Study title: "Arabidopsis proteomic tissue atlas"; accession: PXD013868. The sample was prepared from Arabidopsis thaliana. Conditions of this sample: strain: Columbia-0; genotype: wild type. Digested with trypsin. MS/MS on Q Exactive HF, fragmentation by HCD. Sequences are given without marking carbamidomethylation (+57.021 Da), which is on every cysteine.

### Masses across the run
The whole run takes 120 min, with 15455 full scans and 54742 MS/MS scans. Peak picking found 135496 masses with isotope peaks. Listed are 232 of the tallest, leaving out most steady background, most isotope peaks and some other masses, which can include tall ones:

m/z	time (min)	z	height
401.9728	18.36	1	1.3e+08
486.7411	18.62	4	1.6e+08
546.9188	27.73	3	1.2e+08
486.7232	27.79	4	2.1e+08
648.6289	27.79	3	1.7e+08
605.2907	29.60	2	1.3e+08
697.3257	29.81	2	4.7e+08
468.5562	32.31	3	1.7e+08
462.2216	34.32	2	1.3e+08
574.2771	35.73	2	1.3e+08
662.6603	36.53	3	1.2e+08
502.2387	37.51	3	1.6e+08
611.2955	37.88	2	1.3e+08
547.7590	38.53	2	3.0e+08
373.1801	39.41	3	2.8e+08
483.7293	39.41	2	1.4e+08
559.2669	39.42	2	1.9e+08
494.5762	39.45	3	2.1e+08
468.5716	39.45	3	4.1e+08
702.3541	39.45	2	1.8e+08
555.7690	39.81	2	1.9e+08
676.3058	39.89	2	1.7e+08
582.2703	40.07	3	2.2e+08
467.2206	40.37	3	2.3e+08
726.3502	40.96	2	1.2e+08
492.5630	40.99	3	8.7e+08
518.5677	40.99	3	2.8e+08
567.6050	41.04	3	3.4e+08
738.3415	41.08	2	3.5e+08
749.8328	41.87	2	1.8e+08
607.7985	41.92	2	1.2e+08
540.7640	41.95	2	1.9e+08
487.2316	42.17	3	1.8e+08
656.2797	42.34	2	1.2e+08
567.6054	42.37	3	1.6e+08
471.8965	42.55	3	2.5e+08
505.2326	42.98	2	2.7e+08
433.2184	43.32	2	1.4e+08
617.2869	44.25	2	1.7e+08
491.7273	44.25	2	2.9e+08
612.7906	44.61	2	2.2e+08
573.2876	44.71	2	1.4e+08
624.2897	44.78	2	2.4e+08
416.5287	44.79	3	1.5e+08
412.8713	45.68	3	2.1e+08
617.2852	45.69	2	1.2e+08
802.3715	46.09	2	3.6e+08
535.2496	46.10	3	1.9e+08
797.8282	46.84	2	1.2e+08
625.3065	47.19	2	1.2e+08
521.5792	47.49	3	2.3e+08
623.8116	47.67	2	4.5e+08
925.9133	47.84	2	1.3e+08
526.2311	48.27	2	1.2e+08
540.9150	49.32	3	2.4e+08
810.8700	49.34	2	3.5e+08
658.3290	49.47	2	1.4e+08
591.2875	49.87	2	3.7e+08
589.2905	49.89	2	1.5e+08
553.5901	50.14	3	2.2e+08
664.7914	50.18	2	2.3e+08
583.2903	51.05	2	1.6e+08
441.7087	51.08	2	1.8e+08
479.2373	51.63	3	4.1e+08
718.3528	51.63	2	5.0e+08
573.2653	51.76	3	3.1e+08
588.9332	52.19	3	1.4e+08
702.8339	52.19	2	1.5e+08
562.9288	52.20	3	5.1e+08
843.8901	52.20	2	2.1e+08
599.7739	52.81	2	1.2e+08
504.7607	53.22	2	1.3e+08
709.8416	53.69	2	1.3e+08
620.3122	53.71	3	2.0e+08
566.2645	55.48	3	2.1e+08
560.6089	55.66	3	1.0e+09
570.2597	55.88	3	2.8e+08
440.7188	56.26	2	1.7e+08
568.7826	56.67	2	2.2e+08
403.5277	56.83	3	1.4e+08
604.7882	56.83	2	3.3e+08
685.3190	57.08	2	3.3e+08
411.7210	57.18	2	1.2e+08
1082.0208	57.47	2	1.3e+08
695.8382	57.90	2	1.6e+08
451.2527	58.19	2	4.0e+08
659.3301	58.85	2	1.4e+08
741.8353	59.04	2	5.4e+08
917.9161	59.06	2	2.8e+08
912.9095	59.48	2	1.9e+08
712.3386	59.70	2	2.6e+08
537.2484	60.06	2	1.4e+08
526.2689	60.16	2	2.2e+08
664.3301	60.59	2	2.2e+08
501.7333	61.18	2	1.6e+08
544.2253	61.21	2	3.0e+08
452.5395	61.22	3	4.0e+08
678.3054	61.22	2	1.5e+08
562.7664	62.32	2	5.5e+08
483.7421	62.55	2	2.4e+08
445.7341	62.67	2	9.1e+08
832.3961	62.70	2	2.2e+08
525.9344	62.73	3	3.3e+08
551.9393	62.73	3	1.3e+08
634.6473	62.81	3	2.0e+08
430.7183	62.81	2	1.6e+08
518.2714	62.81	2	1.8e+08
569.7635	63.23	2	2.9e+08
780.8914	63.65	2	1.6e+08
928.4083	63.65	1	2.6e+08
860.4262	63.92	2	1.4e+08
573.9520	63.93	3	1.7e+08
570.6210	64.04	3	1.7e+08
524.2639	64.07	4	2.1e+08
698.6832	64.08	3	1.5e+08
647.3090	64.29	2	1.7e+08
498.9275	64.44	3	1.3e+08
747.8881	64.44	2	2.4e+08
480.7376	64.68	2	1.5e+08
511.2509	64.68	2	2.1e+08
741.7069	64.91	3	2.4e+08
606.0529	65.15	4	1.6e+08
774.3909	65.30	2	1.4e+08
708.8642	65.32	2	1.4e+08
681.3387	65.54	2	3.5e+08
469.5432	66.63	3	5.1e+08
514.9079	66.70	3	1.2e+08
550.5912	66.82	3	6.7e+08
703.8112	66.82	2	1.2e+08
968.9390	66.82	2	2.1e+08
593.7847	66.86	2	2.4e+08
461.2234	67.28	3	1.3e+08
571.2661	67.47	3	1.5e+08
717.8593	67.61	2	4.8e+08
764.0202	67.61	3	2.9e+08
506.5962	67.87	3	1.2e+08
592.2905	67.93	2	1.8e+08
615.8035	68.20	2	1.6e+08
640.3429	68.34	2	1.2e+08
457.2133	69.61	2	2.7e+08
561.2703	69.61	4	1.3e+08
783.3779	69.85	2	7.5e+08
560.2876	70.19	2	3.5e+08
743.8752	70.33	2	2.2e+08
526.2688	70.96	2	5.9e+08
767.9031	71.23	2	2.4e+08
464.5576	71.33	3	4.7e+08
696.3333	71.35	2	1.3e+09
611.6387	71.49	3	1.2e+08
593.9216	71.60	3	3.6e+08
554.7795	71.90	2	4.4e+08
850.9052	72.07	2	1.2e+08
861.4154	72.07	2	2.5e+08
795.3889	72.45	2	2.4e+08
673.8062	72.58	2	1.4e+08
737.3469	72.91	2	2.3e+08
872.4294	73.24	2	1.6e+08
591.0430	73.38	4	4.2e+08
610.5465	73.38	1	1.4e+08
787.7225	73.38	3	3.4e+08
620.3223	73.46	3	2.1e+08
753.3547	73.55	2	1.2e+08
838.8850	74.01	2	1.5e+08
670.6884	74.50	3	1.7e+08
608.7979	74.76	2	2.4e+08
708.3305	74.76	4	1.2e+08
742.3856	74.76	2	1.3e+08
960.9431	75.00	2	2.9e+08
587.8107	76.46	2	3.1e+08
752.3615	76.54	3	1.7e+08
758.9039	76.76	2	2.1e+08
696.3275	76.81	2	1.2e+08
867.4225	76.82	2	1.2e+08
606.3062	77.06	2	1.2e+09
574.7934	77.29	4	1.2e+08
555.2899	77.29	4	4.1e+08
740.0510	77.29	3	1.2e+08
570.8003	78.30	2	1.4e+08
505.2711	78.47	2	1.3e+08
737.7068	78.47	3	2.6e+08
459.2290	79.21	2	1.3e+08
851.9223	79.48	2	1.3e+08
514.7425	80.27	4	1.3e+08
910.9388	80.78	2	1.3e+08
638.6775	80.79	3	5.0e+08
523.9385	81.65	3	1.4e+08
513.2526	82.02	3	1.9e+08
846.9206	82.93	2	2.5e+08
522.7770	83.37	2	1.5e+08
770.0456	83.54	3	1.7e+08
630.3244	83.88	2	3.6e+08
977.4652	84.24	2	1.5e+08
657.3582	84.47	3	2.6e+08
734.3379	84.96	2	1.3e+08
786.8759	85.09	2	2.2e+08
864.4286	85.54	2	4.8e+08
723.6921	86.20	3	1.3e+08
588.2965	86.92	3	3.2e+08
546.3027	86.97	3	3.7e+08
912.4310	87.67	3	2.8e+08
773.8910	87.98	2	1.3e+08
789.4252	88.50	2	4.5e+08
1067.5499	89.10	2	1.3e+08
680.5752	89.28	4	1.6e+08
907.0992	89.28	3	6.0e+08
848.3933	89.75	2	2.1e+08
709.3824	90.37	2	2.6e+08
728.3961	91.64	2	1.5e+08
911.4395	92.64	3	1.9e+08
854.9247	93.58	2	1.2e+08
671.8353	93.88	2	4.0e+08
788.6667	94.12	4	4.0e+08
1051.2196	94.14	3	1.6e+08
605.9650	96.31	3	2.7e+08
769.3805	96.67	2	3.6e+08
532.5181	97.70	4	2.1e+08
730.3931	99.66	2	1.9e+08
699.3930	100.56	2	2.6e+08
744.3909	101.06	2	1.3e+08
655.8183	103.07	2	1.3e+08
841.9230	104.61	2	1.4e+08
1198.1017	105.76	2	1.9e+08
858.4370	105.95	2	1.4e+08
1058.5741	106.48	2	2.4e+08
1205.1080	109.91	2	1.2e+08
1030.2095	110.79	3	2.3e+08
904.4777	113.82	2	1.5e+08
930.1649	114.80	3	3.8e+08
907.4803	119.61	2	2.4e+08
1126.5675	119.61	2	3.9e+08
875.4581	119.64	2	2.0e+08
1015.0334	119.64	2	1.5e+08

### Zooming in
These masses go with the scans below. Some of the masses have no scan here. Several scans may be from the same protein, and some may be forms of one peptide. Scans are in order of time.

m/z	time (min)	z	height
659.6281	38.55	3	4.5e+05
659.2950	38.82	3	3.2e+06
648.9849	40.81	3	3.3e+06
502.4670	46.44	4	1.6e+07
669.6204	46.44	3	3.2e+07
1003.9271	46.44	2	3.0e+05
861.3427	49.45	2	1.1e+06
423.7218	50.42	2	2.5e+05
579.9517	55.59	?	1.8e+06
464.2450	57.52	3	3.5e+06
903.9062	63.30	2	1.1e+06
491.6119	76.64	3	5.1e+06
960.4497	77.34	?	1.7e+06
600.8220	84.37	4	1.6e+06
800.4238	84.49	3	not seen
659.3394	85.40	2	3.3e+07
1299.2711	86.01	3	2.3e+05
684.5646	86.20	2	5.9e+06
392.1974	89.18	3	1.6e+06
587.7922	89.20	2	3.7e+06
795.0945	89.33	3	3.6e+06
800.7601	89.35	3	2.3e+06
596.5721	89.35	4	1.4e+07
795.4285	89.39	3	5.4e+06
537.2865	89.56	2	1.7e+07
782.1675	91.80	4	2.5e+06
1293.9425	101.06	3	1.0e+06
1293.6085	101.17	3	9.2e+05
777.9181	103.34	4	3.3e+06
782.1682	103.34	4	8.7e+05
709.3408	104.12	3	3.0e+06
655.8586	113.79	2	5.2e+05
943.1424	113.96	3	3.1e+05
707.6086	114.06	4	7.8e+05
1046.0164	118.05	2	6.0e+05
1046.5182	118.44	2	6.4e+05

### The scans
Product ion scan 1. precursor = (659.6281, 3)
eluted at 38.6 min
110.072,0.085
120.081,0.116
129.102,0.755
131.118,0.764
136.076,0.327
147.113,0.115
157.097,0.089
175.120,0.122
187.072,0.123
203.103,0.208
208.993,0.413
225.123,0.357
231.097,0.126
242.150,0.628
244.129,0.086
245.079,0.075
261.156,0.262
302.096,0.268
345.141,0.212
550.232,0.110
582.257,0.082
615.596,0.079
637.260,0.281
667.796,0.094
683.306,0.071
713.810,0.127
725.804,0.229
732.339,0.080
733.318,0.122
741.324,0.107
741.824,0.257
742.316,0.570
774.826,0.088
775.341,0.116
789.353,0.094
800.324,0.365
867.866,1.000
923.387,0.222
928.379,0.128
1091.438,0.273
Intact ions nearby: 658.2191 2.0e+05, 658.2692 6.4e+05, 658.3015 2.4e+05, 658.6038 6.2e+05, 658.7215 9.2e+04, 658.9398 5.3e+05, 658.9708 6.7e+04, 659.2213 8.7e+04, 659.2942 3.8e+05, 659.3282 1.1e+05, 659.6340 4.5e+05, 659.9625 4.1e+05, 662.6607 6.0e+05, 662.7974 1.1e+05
What each peak is:
y1	147.113
y2	261.156
y4	550.232
y5	637.260
y6	800.324
y7	928.379
y8	1091.438
y10++	667.796
y12++	774.826
y14++	867.866
b2	242.150
y1-H2O	129.102
y2-NH3	244.129
y15-NH3++	923.387
b2-NH3	225.123
int. GE	187.072
immonium Y	136.076
Rank 1: LQGEVDDKYQYSCENK isolated at M+1, probability 0.99
Protein: rhamnogalacturonan endolyase (C24_LOCUS990, A0A5S9TIS2)

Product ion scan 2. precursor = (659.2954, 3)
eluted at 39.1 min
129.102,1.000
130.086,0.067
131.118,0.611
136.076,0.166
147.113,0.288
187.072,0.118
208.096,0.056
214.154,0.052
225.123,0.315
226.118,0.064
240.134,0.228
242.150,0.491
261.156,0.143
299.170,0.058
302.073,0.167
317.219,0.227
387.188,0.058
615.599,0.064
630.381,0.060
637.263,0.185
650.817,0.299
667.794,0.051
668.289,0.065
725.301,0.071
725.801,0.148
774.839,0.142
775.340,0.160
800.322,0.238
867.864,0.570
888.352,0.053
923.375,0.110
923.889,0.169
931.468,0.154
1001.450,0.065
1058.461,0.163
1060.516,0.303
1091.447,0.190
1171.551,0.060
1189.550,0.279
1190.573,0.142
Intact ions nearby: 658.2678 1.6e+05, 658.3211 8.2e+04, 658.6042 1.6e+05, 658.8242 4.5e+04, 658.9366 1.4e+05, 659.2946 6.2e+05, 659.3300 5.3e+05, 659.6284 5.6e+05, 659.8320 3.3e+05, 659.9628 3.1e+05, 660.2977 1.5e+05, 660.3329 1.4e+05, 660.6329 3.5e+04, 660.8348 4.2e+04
What each peak is:
y1	147.113
y2	261.156
y5	637.263
y6	800.322
y8	1091.447
y10++	667.794
y11++	725.301
y12++	774.839
y14++	867.864
b2	242.150
b3	299.170
y1-H2O	129.102
y1-NH3	130.086
y15-NH3++	923.375
b2-NH3	225.123
a2	214.154
immonium Y	136.076
y12++ M+1	775.340
Rank 1: LQGEVDDKYQYSCENK, probability 0.99
Protein: rhamnogalacturonan endolyase (C24_LOCUS990, A0A5S9TIS2)

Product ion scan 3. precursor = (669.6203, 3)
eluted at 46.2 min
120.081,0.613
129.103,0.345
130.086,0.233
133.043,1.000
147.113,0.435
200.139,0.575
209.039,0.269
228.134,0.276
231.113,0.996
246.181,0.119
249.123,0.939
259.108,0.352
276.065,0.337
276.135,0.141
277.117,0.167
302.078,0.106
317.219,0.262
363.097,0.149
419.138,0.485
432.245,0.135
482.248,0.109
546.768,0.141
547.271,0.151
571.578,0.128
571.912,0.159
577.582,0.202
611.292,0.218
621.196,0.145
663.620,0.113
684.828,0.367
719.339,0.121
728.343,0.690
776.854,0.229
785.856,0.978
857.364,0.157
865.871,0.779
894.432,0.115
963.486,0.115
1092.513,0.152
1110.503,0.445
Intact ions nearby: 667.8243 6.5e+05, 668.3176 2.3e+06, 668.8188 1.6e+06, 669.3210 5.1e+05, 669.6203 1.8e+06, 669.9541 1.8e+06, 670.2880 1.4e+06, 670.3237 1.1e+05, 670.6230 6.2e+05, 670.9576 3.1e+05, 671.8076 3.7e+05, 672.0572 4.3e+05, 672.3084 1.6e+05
What each peak is:
y1	147.113
y2	246.181
y3	317.219
y4	432.245
y5	547.271
y8	963.486
y8++	482.248
y9++	546.768
y10++	611.292
y11++	684.828
y12++	728.343
y13++	785.856
y14++	865.871
y14+++	577.582
b2	277.117
y1-H2O	129.103
y1-NH3	130.086
y12-H2O++	719.339
y13-H2O++	776.854
y14-NH3++	857.364
b2-H2O	259.108
b3-H2O	419.138
b5-H2O	621.196
a2	249.123
p-H2O+++	663.620
int. CD	276.065
int. CDS	363.097
immonium F	120.081
immonium C(cam)	133.043
Rank 1: EFCDSFEECKKDDAVK, probability 0.99
Protein: Probable histone-arginine methyltransferase 1.4 (PRMT14, A3KPF2)

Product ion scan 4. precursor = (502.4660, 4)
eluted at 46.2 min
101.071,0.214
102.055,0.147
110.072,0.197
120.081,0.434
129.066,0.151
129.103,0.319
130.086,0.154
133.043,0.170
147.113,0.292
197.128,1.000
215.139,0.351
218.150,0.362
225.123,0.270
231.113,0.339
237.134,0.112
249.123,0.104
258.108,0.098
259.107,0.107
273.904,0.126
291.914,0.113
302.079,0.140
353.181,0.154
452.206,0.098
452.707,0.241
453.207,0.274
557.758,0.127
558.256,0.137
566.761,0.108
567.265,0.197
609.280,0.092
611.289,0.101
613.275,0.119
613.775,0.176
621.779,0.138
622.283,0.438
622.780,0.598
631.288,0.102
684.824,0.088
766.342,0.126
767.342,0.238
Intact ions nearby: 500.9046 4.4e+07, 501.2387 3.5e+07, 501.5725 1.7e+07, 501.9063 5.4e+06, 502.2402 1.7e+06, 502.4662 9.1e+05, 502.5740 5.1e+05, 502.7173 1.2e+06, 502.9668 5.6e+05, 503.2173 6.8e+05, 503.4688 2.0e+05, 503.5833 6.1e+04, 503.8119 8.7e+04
Same neutral mass as scan 3, at another charge and at about the same time. Shared peaks include that scan's y1, y10++ and y11++.
What each peak is:
y1	147.113
y10++	611.289
y11++	684.824
y1-H2O	129.103
y1-NH3	130.086
b2-H2O	259.107
a1	102.055
a2	249.123
immonium F	120.081
immonium C(cam)	133.043
Rank 1: EFCDSFEECKKDDAVK, probability 0.60
Protein: Probable histone-arginine methyltransferase 1.4 (PRMT14, A3KPF2), if the peptide is right

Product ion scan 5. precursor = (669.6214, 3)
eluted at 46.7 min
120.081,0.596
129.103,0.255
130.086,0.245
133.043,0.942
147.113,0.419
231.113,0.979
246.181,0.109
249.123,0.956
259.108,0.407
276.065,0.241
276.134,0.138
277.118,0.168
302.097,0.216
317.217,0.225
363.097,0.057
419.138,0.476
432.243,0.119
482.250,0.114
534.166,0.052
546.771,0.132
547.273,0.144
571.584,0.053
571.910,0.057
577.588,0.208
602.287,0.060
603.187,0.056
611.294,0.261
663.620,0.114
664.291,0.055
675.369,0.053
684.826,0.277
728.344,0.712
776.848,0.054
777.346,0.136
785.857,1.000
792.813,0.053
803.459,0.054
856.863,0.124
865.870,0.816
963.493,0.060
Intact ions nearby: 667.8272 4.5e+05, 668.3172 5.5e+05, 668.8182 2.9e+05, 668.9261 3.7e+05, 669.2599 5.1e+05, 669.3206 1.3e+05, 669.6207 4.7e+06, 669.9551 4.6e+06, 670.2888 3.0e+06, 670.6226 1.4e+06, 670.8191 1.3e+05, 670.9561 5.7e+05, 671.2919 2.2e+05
The same precursor as scan 3. The peaks in common include that scan's y8, y8++, y9++, y10++, y11++, y12++, y13++ and y14++.
What each peak is:
y1	147.113
y2	246.181
y3	317.217
y4	432.243
y5	547.273
y6	675.369
y7	803.459
y8	963.493
y8++	482.250
y9++	546.771
y10++	611.294
y11++	684.826
y12++	728.344
y13++	785.857
y14++	865.870
b2	277.118
y1-H2O	129.103
y1-NH3	130.086
y10-H2O++	602.287
y13-H2O++	776.848
y13-NH3++	777.346
y14-H2O++	856.863
b2-H2O	259.108
b3-H2O	419.138
b4-H2O	534.166
a2	249.123
p-H2O+++	663.620
int. CD	276.065
int. DDA	302.097
int. CDS	363.097
immonium F	120.081
immonium C(cam)	133.043
Rank 1: EFCDSFEECKKDDAVK, probability 0.99
Protein: Probable histone-arginine methyltransferase 1.4 (PRMT14, A3KPF2)

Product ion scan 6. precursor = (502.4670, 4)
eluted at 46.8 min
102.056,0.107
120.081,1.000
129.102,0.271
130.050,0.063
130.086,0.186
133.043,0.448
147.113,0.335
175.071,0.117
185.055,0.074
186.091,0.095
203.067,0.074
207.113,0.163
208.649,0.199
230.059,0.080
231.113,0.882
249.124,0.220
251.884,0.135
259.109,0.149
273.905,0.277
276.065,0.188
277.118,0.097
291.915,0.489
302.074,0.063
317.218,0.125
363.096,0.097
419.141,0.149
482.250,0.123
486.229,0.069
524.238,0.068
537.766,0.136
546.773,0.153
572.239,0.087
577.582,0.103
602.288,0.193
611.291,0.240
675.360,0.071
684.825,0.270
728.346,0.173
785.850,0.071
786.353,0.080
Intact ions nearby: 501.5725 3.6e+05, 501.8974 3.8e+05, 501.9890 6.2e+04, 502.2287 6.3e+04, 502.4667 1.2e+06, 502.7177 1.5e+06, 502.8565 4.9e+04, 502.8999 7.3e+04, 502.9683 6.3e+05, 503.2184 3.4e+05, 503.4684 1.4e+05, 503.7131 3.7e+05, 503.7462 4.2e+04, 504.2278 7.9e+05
The same neutral mass as scan 3, at another charge. Shared peaks include scan 3's y3, y8++, y9++, y10++, y11++, y12++, y13++ and y14+++.
What each peak is:
y1	147.113
y3	317.218
y6	675.360
y8++	482.250
y9++	546.773
y10++	611.291
y11++	684.825
y12++	728.346
y13++	785.850
y13+++	524.238
y14+++	577.582
b2	277.118
y1-H2O	129.102
y1-NH3	130.086
y9-H2O++	537.766
y10-H2O++	602.288
b2-H2O	259.109
b3-H2O	419.141
a1	102.056
a2	249.124
int. DS-CO	175.071
int. DS-H2O	185.055
int. DS	203.067
int. CD	276.065
int. CDS	363.096
immonium F	120.081
immonium C(cam)	133.043
y13++ M+1	786.353
Rank 1: EFCDSFEECKKDDAVK, probability 0.99
Protein: Probable histone-arginine methyltransferase 1.4 (PRMT14, A3KPF2)

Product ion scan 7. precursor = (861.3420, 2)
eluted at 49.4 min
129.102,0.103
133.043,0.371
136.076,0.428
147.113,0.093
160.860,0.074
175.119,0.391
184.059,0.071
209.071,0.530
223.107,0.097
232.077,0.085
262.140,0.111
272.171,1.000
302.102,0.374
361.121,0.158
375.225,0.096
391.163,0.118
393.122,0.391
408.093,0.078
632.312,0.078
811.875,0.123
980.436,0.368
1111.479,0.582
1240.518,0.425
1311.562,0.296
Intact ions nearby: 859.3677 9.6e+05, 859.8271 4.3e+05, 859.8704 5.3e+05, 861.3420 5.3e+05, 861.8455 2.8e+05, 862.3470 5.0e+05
What each peak is:
y1	147.113
y2	262.140
y3	375.225
y8	980.436
y9	1111.479
y10	1240.518
y11	1311.562
y1-H2O	129.102
b3-H2O	393.122
a2	223.107
int. CA	232.077
int. CAE	361.121
immonium C(cam)	133.043
immonium Y	136.076
Rank 1: YSCAEMCSTEQLDK, probability 0.99
Protein: Paired amphipathic helix protein Sin3-like 3 (SNL3, O48686)

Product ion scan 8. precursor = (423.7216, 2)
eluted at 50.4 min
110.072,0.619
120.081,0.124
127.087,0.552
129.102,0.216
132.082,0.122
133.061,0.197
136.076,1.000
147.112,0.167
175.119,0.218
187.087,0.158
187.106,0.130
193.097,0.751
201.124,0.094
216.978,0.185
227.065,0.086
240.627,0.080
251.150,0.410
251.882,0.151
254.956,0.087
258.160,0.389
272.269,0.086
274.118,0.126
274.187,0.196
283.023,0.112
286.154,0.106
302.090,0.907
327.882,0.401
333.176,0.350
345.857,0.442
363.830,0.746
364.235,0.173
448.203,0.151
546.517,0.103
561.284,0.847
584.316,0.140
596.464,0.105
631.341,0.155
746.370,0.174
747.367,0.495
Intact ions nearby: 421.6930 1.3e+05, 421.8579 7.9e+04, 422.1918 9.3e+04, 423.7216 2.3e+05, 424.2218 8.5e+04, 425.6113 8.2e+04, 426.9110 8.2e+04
What each peak is:
y1	147.112
y3	333.176
y4	448.203
y5	561.284
y6	747.367
b2	286.154
y1-H2O	129.102
a2	258.160
Rank 1: VWLDGEK, probability 0.90
Protein: hypothetical protein (AT9943_LOCUS13693, A0A7G2ET39)

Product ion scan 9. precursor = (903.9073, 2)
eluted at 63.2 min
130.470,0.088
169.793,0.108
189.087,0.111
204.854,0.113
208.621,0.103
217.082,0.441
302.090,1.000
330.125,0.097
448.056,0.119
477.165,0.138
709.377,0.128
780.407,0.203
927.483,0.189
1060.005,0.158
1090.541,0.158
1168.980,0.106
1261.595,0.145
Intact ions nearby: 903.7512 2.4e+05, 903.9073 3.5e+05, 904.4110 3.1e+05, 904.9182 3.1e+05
What each peak is:
y7	709.377
y8	780.407
y9	927.483
y10	1090.541
y12	1261.595
b2	217.082
a2	189.087
Rank 1: SEVDDGNYFATTVSSSK, probability 0.90
Protein: hypothetical protein (AT9943_LOCUS13693, A0A7G2ET39)

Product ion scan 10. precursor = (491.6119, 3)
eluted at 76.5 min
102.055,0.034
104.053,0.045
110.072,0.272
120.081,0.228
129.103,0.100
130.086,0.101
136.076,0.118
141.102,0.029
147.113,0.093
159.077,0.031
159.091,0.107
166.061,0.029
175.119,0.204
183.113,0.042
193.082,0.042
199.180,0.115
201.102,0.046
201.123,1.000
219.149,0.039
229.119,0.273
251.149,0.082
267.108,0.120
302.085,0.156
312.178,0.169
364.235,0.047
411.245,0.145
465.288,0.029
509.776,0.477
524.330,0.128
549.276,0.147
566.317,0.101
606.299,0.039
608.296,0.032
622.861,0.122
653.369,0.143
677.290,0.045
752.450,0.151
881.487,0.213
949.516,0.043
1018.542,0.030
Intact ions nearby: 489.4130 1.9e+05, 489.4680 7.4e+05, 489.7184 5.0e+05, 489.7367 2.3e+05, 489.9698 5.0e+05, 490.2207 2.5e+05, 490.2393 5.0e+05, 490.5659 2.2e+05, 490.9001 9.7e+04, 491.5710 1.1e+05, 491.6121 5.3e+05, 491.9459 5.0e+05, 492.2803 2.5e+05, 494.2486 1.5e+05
What each peak is:
y1	175.119
y2	312.178
y3	411.245
y4	524.330
y5	653.369
y6	752.450
y7	881.487
y8	1018.542
y8++	509.776
y9++	566.317
y10++	622.861
b2	229.119
a2	201.123
int. IH	251.149
int. HE	267.108
int. LIH	364.235
immonium E	102.055
immonium H	110.072
Rank 1: DLLIHEVELVHR, probability 0.99
Protein: hypothetical protein (AT9943_LOCUS17250, A0A7G2F3W2)

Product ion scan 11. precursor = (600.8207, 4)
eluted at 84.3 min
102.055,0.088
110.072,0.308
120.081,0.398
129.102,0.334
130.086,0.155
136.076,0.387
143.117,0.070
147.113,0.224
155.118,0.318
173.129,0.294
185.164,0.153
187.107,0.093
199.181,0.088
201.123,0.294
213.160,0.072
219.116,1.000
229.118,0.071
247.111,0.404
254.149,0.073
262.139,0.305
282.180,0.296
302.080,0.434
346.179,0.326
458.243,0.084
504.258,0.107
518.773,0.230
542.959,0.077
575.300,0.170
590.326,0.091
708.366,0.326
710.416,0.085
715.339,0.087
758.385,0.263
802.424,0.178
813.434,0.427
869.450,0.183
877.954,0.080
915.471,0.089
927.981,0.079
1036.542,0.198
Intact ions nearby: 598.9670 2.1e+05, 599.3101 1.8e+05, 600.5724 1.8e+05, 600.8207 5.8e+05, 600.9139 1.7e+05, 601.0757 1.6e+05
What each peak is:
y1	147.113
y2	262.139
y5	575.300
y7	802.424
y9	1036.542
y9++	518.773
y12++	708.366
y14++	813.434
y15++	877.954
b2	247.111
b3	346.179
y1-H2O	129.102
y1-NH3	130.086
y15-NH3++	869.450
b3-CH4SO	282.180
a2	219.116
int. SL-CO	173.129
int. LV-CO	185.164
int. VS	187.107
int. SL	201.123
int. LV	213.160
int. VE	229.118
int. PIHLE	590.326
immonium E	102.055
immonium H	110.072
Rank 1: M(ox)VVSLVEPIHLEPHNLALEDK isolated at M+1, probability 0.99
Protein: Protein disulfide-isomerase 5-4 (PDIL5-4, Q9T042)

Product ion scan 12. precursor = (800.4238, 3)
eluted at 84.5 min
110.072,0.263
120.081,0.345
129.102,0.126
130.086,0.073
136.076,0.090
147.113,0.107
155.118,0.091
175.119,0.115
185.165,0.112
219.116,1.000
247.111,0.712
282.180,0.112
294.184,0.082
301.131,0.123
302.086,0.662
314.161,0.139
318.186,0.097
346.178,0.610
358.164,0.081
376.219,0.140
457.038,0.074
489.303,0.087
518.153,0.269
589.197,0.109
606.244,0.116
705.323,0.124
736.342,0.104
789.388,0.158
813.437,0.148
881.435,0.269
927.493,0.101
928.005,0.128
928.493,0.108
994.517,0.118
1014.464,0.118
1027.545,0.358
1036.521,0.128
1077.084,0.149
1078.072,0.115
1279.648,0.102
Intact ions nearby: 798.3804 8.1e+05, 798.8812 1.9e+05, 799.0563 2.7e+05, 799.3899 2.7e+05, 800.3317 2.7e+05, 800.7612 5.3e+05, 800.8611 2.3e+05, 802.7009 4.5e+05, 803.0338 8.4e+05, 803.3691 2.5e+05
What each peak is:
y1	147.113
y14++	813.437
y16++	927.493
y18++	1027.545
y19++	1077.084
b2	247.111
b3	346.178
y1-H2O	129.102
y1-NH3	130.086
b3-CH4SO	282.180
a2	219.116
a3	318.186
int. LED	358.164
immonium H	110.072
Rank 1: M(ox)VVSLVEPIHLEPHNLALEDK, probability 0.90
Protein: Protein disulfide-isomerase 5-4 (PDIL5-4, Q9T042)
Likely co-fragmented peptide: ESGM(ox)DALDNYLQTK (2+, m/z 800.86): y3 376.219, y4 489.303, y7 881.435, y8 994.517

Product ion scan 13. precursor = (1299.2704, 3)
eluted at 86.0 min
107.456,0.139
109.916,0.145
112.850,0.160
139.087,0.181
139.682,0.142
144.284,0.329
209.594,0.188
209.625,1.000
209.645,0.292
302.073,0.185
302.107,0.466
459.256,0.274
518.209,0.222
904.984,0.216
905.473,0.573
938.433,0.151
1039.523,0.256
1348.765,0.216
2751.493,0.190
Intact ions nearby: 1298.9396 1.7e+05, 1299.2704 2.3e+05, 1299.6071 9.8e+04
What each peak is:
y4	459.256
y12	1348.765
y16++	904.984
y19++	1039.523
b4	518.209
Rank 1: CPPYTGM(ox)AQFVSNFAEPGDPEYAPPKPEVELPSQK isolated at M+2, probability 0.30 / CPPYTGM(ox)AQFVSN(deam)FAEPGDPEYAPPKPEVELPSQK isolated at M+1, probability 0.20 / CPPYTGM(ox)AQ(deam)FVSNFAEPGDPEYAPPKPEVELPSQK isolated at M+1, probability 0.05
The 1 Da shift has two readings: isotope or deamidation.
Protein: U1 small nuclear ribonucleoprotein 70 kDa (RNU1, Q42404), if the peptide is right

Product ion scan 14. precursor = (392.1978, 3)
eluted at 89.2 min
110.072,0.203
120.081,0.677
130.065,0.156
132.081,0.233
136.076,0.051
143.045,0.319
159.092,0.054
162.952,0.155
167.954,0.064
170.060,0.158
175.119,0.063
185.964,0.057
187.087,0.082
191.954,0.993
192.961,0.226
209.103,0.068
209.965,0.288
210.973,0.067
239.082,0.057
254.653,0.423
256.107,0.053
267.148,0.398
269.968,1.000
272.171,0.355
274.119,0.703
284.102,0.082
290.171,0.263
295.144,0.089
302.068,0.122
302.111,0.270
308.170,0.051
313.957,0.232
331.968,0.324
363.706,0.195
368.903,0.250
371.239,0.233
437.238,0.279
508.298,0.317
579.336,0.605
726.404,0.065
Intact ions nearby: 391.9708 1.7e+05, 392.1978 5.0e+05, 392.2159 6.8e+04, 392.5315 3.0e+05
What each peak is:
y1	175.119
y2	272.171
y3	371.239
y4	508.298
y4++	254.653
y5	579.336
y5++	290.171
y6	726.404
y6++	363.706
y7++	437.238
b2	302.111
b2-H2O	284.102
a2	274.119
int. AH	209.103
int. FF-CO	267.148
int. FF	295.144
int. AHV	308.170
immonium H	110.072
immonium F	120.081
immonium W	159.092
Rank 1: DWFFAHVPR, probability 0.99
Protein: rhamnogalacturonan endolyase (C24_LOCUS990, A0A5S9TIS2)

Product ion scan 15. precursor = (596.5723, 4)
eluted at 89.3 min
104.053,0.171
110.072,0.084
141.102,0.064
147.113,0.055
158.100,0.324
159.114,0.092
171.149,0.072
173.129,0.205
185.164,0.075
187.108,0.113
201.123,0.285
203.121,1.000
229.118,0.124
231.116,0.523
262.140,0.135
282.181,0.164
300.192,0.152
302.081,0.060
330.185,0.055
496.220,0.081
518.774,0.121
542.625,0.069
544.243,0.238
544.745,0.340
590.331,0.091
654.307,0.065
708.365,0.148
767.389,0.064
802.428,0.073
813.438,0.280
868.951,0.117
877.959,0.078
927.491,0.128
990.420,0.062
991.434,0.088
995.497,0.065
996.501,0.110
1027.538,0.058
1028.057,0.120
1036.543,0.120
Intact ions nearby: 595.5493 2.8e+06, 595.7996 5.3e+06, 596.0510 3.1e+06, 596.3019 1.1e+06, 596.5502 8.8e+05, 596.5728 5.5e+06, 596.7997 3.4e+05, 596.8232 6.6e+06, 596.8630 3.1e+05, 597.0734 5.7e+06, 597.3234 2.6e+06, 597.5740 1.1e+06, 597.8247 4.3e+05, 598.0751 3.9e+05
Relative to scan 12, this peptide measures about 15.99 Da lighter. The peaks in common include scan 12's y1, y14++, y16++ and y18++. Shifted by that mass: scan 12's b2 to 231.116, b3 to 330.185.
What each peak is:
y1	147.113
y2	262.140
y7	802.428
y9	1036.543
y9++	518.774
y12++	708.365
y14++	813.438
y14+++	542.625
y15++	877.959
y16++	927.491
y18++	1027.538
b2	231.116
b3	330.185
y15-H2O++	868.951
a2	203.121
int. VS-CO	159.114
int. SL-CO	173.129
int. VS	187.108
int. SL	201.123
int. VE	229.118
int. VSL-H2O	282.181
int. VSL	300.192
int. PIHLE	590.331
immonium M	104.053
immonium H	110.072
Rank 1: MVVSLVEPIHLEPHNLALEDK, probability 0.99
Protein: Protein disulfide-isomerase 5-4 (PDIL5-4, Q9T042)

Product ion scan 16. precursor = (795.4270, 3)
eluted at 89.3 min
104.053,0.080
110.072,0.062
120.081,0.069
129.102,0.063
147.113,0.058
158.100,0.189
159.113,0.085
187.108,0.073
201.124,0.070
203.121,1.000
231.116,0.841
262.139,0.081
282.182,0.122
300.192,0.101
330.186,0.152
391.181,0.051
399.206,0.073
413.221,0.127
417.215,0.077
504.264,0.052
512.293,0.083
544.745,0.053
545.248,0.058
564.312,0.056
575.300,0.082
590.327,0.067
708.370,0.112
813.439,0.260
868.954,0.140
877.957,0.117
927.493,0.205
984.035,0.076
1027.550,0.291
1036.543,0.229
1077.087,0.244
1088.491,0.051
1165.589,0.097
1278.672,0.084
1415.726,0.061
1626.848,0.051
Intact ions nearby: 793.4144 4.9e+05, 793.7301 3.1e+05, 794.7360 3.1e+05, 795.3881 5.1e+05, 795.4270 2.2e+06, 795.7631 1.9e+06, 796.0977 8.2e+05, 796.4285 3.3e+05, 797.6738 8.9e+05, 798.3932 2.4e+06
What each peak is:
y1	147.113
y2	262.139
y3	391.181
y4	504.264
y5	575.300
y9	1036.543
y10	1165.589
y11	1278.672
y12	1415.726
y12++	708.370
y14++	813.439
y15++	877.957
y16++	927.493
y17++	984.035
y18++	1027.550
y19++	1077.087
b2	231.116
b3	330.186
b4	417.215
y1-H2O	129.102
y15-H2O++	868.954
b4-H2O	399.206
b5-H2O	512.293
a2	203.121
int. VS-CO	159.113
int. VS	187.108
int. SL	201.124
int. VSL-H2O	282.182
int. VSL	300.192
int. PIHLE	590.327
immonium M	104.053
immonium H	110.072
Rank 1: MVVSLVEPIHLEPHNLALEDK isolated at M+1, probability 0.99
Protein: Protein disulfide-isomerase 5-4 (PDIL5-4, Q9T042)

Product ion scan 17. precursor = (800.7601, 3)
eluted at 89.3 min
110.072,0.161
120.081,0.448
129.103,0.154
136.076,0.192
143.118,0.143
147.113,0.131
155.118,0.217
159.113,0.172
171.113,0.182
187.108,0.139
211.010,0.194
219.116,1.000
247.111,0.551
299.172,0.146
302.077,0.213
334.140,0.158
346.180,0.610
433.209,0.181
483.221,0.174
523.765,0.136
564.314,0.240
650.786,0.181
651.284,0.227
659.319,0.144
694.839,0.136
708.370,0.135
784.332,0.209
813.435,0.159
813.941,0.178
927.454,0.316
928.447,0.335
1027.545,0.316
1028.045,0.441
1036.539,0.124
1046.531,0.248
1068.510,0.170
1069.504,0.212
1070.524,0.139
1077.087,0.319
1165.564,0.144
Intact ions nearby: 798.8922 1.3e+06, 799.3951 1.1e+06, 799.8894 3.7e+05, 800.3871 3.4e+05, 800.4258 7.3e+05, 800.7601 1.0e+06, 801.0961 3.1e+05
What each peak is:
y1	147.113
y9	1036.539
y10	1165.564
y12++	708.370
y14++	813.435
y18++	1027.545
y19++	1077.087
b2	247.111
b3	346.180
b4	433.209
y1-H2O	129.103
a2	219.116
int. NLA	299.172
immonium H	110.072
y14++ M+1	813.941
y18++ M+1	1028.045
Rank 1: M(ox)VVSLVEPIHLEPHNLALEDK isolated at M+1, probability 0.90
Protein: Protein disulfide-isomerase 5-4 (PDIL5-4, Q9T042)

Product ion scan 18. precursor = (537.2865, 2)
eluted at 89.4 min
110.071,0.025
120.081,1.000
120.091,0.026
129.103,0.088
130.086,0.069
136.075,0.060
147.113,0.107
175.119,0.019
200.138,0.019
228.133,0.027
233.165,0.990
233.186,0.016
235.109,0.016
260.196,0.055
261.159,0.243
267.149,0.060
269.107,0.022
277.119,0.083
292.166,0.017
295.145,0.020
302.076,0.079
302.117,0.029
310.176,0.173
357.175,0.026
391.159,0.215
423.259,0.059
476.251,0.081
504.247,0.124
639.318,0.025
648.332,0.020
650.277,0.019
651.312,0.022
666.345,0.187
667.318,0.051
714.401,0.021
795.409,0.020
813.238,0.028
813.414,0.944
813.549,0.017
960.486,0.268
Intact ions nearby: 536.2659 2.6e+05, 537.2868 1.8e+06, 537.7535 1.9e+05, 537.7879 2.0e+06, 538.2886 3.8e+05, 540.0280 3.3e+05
What each peak is:
y1	147.113
y2	310.176
y3	423.259
y5	666.345
y6	813.414
y7	960.486
b2	261.159
b5	651.312
y1-H2O	129.103
y1-NH3	130.086
y2-H2O	292.166
y5-H2O	648.332
y6-H2O	795.409
a2	233.165
int. NL-CO	200.138
int. NL	228.133
int. FF-CO	267.149
int. FE	277.119
int. FF	295.145
int. ENL	357.175
int. FEN	391.159
int. FENL	504.247
immonium F	120.081
immonium Y	136.075
Rank 1: LFFENLYK, probability 0.99
Protein: hypothetical protein (AT9943_LOCUS17250, A0A7G2F3W2)

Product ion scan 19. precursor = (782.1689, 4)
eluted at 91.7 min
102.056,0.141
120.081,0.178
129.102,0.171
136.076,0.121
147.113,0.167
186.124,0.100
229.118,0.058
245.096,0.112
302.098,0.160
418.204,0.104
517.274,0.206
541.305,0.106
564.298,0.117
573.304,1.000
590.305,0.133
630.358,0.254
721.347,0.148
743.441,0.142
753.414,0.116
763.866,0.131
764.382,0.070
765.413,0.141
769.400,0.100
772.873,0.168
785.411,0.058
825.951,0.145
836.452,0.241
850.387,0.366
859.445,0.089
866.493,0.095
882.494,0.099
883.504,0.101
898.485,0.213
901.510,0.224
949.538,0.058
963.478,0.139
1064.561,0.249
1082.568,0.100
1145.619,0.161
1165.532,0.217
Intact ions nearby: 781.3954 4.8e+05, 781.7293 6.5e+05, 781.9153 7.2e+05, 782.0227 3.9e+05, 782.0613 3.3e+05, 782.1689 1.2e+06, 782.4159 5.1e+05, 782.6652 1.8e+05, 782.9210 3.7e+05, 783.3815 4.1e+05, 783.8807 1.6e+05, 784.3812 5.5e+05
What each peak is:
y3	418.204
y4	517.274
y5	630.358
y6	743.441
y8	901.510
y10++	573.304
b2	186.124
b7	785.411
b8	898.485
b15++	825.951
b16++	882.494
y8-H2O	883.504
y10-CH4SO++	541.305
y10-H2O++	564.298
int. DI	229.118
int. PM(ox)	245.096
immonium E	102.056
Rank 1: GKIEDIELPEKADVLISEPM(ox)GTLLVNER isolated at M+1, probability 0.90
Protein: Probable histone-arginine methyltransferase 1.4 (PRMT14, A3KPF2)

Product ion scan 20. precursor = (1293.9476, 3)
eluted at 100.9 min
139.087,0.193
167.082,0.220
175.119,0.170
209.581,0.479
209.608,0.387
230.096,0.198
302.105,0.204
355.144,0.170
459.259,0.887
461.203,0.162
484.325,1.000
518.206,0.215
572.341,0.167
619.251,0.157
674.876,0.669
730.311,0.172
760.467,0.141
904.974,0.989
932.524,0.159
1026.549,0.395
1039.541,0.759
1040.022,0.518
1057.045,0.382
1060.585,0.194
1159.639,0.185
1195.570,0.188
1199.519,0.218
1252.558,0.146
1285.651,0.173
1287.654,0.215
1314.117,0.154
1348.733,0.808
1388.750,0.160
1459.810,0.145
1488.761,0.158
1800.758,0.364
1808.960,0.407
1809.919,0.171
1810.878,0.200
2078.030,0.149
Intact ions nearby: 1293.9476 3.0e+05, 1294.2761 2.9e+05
What each peak is:
y4	459.259
y5	572.341
y9	1026.549
y12	1348.733
y12++	674.876
y16	1808.960
y16++	904.974
y19	2078.030
y19++	1039.541
y33++	1810.878
b3	355.144
b4	518.206
b5	619.251
b11	1252.558
b16	1800.758
a2	230.096
int. PEYA	461.203
Rank 1: CPPYTGMAQFVSNFAEPGDPEYAPPKPEVELPSQK isolated at M+2, probability 0.80 / CPPYTGMAQFVSN(deam)FAEPGDPEYAPPKPEVELPSQK isolated at M+1, probability 0.10
The 1 Da shift has two readings: isotope or deamidation.
Protein: U1 small nuclear ribonucleoprotein 70 kDa (RNU1, Q42404)

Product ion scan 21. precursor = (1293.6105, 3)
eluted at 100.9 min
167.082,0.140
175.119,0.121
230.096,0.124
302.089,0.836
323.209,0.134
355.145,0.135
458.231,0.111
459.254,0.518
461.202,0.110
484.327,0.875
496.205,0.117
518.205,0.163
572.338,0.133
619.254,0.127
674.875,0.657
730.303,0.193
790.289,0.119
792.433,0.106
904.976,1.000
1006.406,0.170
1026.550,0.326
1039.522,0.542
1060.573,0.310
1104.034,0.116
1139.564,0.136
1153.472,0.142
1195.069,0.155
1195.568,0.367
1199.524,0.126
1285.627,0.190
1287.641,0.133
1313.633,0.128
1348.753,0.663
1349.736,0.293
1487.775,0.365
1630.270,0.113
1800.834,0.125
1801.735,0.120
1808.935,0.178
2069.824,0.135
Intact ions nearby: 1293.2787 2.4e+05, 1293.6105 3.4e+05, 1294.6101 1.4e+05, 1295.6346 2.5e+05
What each peak is:
y4	459.254
y5	572.338
y9	1026.550
y12	1348.753
y12++	674.875
y16	1808.935
y16++	904.976
y19++	1039.522
y20++	1104.034
y21++	1139.564
y24++	1313.633
y30++	1630.270
b3	355.145
b4	518.205
b5	619.254
b9	1006.406
b10	1153.472
a2	230.096
int. PPK	323.209
int. PEYA	461.202
int. PGDPE	496.205
Rank 1: CPPYTGMAQFVSNFAEPGDPEYAPPKPEVELPSQK isolated at M+1, probability 0.90
Protein: U1 small nuclear ribonucleoprotein 70 kDa (RNU1, Q42404)

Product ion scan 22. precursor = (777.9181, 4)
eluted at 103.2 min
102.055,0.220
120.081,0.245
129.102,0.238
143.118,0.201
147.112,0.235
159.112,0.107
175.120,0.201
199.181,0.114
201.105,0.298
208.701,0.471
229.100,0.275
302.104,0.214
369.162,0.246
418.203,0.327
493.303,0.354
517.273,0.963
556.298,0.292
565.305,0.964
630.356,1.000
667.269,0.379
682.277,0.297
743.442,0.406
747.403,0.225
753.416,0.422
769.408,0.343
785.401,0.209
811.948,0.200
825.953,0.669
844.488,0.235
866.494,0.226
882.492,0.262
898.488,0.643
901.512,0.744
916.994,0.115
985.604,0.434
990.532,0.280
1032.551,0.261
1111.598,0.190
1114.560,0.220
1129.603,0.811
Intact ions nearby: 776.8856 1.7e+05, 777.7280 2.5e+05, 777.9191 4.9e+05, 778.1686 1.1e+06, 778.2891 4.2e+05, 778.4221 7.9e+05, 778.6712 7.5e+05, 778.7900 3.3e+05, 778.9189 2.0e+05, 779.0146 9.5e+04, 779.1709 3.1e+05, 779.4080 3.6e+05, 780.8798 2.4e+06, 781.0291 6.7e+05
What each peak is:
y1	175.120
y3	418.203
y4	517.273
y5	630.356
y6	743.442
y7	844.488
y8	901.512
y9	1032.551
y10	1129.603
y10++	565.305
b7	785.401
b8	898.488
b14++	769.408
b15++	825.953
b16++	882.492
b18++	990.532
y10-H2O	1111.598
y10-H2O++	556.298
int. PM-CO	201.105
int. PM	229.100
immonium E	102.055
Rank 1: GKIEDIELPEKADVLISEPMGTLLVNER, probability 0.99
Protein: Probable histone-arginine methyltransferase 1.4 (PRMT14, A3KPF2)

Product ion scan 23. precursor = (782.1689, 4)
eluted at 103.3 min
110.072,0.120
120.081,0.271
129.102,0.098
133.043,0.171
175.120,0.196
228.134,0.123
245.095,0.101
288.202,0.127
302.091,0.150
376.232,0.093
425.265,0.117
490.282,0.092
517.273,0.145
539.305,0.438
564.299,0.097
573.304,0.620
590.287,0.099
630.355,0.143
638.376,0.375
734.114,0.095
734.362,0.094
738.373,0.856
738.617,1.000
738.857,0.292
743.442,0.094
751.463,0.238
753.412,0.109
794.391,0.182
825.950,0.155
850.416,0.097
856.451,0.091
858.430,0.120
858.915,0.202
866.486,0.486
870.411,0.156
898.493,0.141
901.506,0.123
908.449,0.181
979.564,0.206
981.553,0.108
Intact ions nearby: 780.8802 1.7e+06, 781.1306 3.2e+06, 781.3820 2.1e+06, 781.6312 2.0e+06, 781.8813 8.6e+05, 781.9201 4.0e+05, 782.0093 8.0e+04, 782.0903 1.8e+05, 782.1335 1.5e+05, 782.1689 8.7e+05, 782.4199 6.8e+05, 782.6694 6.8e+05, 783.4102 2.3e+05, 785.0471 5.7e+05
What each peak is:
y1	175.120
y4	517.273
y5	630.355
y6	743.442
y8	901.506
y10++	573.304
b8	898.493
b15++	825.950
y10-H2O++	564.299
Rank 1: GKIEDIELPEKADVLISEPM(ox)GTLLVNER isolated at M+1, probability 0.90
Protein: Probable histone-arginine methyltransferase 1.4 (PRMT14, A3KPF2)

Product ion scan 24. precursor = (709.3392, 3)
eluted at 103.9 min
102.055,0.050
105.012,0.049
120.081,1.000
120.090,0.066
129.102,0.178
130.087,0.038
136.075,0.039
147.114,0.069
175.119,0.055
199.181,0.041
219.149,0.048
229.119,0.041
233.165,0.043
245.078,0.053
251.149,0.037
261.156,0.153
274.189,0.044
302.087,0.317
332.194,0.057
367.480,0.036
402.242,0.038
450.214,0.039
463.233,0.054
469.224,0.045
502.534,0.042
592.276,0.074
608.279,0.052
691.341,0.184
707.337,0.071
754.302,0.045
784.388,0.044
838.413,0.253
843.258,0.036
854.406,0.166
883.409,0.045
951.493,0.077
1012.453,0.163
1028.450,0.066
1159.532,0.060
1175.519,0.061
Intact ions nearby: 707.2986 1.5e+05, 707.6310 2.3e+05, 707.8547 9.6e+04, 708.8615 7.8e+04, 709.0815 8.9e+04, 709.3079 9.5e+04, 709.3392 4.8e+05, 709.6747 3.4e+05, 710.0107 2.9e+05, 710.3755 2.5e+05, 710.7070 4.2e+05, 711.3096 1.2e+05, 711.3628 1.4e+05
What each peak is:
y1	147.114
y2	261.156
y3	332.194
y4	463.233
y5	592.276
y6	691.341
y7	838.413
y8	951.493
y12++	707.337
b2	251.149
b4	469.224
b7	784.388
b8++	450.214
b9	1028.450
b10	1175.519
y1-H2O	129.102
y1-NH3	130.087
int. VE	229.119
int. DE	245.078
immonium E	102.055
immonium F	120.081
Rank 1: IHM(ox)APFADEFLFVEMANK, probability 0.99
Protein: Probable histone-arginine methyltransferase 1.4 (PRMT14, A3KPF2)

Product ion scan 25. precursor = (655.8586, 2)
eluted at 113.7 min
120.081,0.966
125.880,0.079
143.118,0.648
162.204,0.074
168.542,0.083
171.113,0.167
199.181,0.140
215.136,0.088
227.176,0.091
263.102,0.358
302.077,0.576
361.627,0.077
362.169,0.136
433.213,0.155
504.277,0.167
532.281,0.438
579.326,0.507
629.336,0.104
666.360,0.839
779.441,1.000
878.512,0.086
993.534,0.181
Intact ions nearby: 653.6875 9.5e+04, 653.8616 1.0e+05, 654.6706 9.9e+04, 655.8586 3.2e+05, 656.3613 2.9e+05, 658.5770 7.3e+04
What each peak is:
y5	579.326
y6	666.360
y7	779.441
y8	878.512
y9	993.534
b2	171.113
b4	433.213
b5	532.281
a2	143.118
int. FD	263.102
int. FDV	362.169
immonium F	120.081
Rank 1: GIFDVISGVTFR, probability 0.99
Protein: rhamnogalacturonan endolyase (C24_LOCUS990, A0A5S9TIS2)

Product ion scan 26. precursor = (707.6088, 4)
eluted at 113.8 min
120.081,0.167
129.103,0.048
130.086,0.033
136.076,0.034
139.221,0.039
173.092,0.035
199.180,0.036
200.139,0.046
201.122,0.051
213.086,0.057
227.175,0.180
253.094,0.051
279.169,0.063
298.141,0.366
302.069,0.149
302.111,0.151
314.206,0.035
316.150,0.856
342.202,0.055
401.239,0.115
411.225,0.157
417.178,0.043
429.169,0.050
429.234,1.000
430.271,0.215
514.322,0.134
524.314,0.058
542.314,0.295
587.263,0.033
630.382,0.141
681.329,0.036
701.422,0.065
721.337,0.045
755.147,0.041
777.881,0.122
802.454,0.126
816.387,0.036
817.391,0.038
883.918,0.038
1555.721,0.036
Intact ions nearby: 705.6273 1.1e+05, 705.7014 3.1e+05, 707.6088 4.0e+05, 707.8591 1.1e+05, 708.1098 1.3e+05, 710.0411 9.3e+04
What each peak is:
y4	430.271
y6	630.382
y7	701.422
y8	802.454
b2	253.094
b6	681.329
b12++	721.337
b13++	777.881
b15++	883.918
y1-H2O	129.103
y1-NH3	130.086
y7-H2O++	342.202
b14-H2O++	817.391
int. SDL-H2O	298.141
int. SDL	316.150
int. SDLL	429.234
immonium F	120.081
Rank 1: DHSDLLVEFTHFLPDTSATASIPSVK, probability 0.90
Protein: Paired amphipathic helix protein Sin3-like 3 (SNL3, O48686)

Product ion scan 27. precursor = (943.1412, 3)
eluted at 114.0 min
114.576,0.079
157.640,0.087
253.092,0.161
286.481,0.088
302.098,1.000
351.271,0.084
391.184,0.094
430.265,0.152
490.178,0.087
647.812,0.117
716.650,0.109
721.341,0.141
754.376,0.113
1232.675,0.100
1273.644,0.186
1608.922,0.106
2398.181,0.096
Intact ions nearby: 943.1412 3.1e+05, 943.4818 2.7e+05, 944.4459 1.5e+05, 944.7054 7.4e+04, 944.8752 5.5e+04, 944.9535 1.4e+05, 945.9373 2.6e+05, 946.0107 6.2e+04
Same neutral mass as scan 26, in a different charge state and at about the same time. Recurring here: scan 26's b2, b12++ and y4.
What each peak is:
y4	430.265
y13	1273.644
b2	253.092
b11++	647.812
b12++	721.341
b22	2398.181
Rank 1: DHSDLLVEFTHFLPDTSATASIPSVK, probability 0.60
Protein: Paired amphipathic helix protein Sin3-like 3 (SNL3, O48686), if the peptide is right

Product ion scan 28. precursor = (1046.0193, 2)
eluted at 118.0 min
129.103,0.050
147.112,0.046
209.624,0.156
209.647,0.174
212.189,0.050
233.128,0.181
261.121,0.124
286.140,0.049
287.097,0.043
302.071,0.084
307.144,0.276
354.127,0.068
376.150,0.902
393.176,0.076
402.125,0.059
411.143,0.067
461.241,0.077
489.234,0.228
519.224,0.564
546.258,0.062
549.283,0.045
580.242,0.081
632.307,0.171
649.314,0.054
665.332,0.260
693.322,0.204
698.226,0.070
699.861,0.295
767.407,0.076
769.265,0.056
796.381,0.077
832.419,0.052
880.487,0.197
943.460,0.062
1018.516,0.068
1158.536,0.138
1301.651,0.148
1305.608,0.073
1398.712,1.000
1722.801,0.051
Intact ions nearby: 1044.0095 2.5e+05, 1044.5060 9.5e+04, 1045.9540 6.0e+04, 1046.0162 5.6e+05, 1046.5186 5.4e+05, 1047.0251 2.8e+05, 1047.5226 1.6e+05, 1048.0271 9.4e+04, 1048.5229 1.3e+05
What each peak is:
y1	147.112
y2	307.144
y4	519.224
y5	632.307
y7	832.419
y9	1018.516
y11	1301.651
y12	1398.712
y12++	699.861
b5	580.242
b6	693.322
y1-H2O	129.103
a6	665.332
int. PY-CO	233.128
int. PY	261.121
int. PYD	376.150
int. PYDL	489.234
Rank 1: GFPYDLPPWSVSILPDCK, probability 0.99
Protein: Beta-galactosidase 4 (BGAL4, Q9SCV8) (or a close relative)

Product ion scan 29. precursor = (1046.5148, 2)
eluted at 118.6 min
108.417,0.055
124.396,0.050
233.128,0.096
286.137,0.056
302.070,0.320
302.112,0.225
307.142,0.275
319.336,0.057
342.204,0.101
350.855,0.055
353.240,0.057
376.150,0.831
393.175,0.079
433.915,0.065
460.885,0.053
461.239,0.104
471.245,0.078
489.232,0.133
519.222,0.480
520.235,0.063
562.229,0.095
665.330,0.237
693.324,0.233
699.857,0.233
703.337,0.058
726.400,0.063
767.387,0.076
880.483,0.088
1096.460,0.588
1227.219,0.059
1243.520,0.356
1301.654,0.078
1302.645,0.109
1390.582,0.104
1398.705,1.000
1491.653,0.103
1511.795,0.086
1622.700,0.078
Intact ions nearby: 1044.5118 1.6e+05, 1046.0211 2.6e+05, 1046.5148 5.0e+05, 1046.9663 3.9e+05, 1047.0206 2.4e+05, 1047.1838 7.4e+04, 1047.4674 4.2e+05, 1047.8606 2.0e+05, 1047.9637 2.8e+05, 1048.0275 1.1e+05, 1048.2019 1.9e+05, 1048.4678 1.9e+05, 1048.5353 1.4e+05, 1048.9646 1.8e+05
What each peak is:
y2	307.142
y4	519.222
y11	1301.654
y12	1398.705
y12++	699.857
y13	1511.795
b6	693.324
b5-H2O	562.229
a6	665.330
int. PYD	376.150
int. PYDL	489.232
Rank 1: GFPYDLPPWSVSILPDCK isolated at M+1, probability 0.90
Protein: Beta-galactosidase 4 (BGAL4, Q9SCV8) (or a close relative)

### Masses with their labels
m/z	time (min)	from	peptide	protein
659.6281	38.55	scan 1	LQGEVDDKYQYSCENK isolated at M+1	rhamnogalacturonan endolyase (A0A5S9TIS2)
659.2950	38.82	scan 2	LQGEVDDKYQYSCENK	rhamnogalacturonan endolyase (A0A5S9TIS2)
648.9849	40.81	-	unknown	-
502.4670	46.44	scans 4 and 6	EFCDSFEECKKDDAVK	PRMT14
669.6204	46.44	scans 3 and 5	EFCDSFEECKKDDAVK	PRMT14
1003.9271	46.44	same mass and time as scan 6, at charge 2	EFCDSFEECKKDDAVK	PRMT14
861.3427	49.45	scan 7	YSCAEMCSTEQLDK	SNL3
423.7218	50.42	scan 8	VWLDGEK	hypothetical protein (A0A7G2ET39)
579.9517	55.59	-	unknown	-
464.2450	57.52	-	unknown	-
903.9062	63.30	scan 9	SEVDDGNYFATTVSSSK	hypothetical protein (A0A7G2ET39)
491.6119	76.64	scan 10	DLLIHEVELVHR	hypothetical protein (A0A7G2F3W2)
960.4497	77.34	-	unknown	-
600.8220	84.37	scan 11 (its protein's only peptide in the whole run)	M(ox)VVSLVEPIHLEPHNLALEDK isolated at M+1	PDIL5-4 (rests on one peptide)
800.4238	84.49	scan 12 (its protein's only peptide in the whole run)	M(ox)VVSLVEPIHLEPHNLALEDK	PDIL5-4 (rests on one peptide)
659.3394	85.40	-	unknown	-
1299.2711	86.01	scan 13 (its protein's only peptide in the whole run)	CPPYTGM(ox)AQFVSNFAEPGDPEYAPPKPEVELPSQK isolated at M+2 (only a guess)	RNU1, if the peptide is right (rests on one peptide)
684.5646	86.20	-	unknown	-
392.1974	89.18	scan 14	DWFFAHVPR	rhamnogalacturonan endolyase (A0A5S9TIS2)
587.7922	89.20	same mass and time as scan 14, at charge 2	DWFFAHVPR	rhamnogalacturonan endolyase (A0A5S9TIS2)
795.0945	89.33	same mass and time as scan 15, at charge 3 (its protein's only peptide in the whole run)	MVVSLVEPIHLEPHNLALEDK	PDIL5-4 (rests on one peptide)
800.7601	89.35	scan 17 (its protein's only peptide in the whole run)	M(ox)VVSLVEPIHLEPHNLALEDK isolated at M+1	PDIL5-4 (rests on one peptide)
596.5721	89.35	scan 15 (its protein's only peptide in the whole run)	MVVSLVEPIHLEPHNLALEDK	PDIL5-4 (rests on one peptide)
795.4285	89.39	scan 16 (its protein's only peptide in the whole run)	MVVSLVEPIHLEPHNLALEDK isolated at M+1	PDIL5-4 (rests on one peptide)
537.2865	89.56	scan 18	LFFENLYK	hypothetical protein (A0A7G2F3W2)
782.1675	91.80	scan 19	GKIEDIELPEKADVLISEPM(ox)GTLLVNER isolated at M+1	PRMT14
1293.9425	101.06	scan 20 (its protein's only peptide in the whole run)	CPPYTGMAQFVSNFAEPGDPEYAPPKPEVELPSQK isolated at M+2 (uncertain)	RNU1 (rests on one peptide)
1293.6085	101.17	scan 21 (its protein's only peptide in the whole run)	CPPYTGMAQFVSNFAEPGDPEYAPPKPEVELPSQK isolated at M+1	RNU1 (rests on one peptide)
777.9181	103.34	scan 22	GKIEDIELPEKADVLISEPMGTLLVNER	PRMT14
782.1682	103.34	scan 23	GKIEDIELPEKADVLISEPM(ox)GTLLVNER isolated at M+1	PRMT14
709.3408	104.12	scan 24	IHM(ox)APFADEFLFVEMANK	PRMT14
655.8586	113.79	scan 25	GIFDVISGVTFR	rhamnogalacturonan endolyase (A0A5S9TIS2)
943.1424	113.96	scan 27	DHSDLLVEFTHFLPDTSATASIPSVK (uncertain)	SNL3, if the peptide is right
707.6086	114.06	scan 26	DHSDLLVEFTHFLPDTSATASIPSVK	SNL3
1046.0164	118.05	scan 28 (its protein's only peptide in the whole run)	GFPYDLPPWSVSILPDCK	BGAL4 (or a close relative) (rests on one peptide)
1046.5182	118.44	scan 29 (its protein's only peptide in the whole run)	GFPYDLPPWSVSILPDCK isolated at M+1	BGAL4 (or a close relative) (rests on one peptide)

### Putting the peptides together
- Scans 1, 2, 14 and 25: 3 peptides of rhamnogalacturonan endolyase (C24_LOCUS990, A0A5S9TIS2). These scans cover residues 134-145, 262-277 and 571-579 of its 698 residues.
- Scans 3, 5, 6, 19, 22, 23 and 24: 3 peptides of Probable histone-arginine methyltransferase 1.4 (PRMT14, A3KPF2). These scans cover residues 106-121, 243-270 and 296-313 of its 528 residues. Scan 4 may belong here too.
- Scans 7 and 26: 2 peptides of Paired amphipathic helix protein Sin3-like 3 (SNL3, O48686). These scans cover residues 149-174 and 672-685 of its 1330 residues. Scan 27 may belong here too.
- Scans 8 and 9: 2 peptides of hypothetical protein (AT9943_LOCUS13693, A0A7G2ET39). These scans cover residues 375-391 and 720-726 of its 921 residues.
- Scans 10 and 18: 2 peptides of hypothetical protein (AT9943_LOCUS17250, A0A7G2F3W2). These scans cover residues 329-340 and 702-709 of its 990 residues.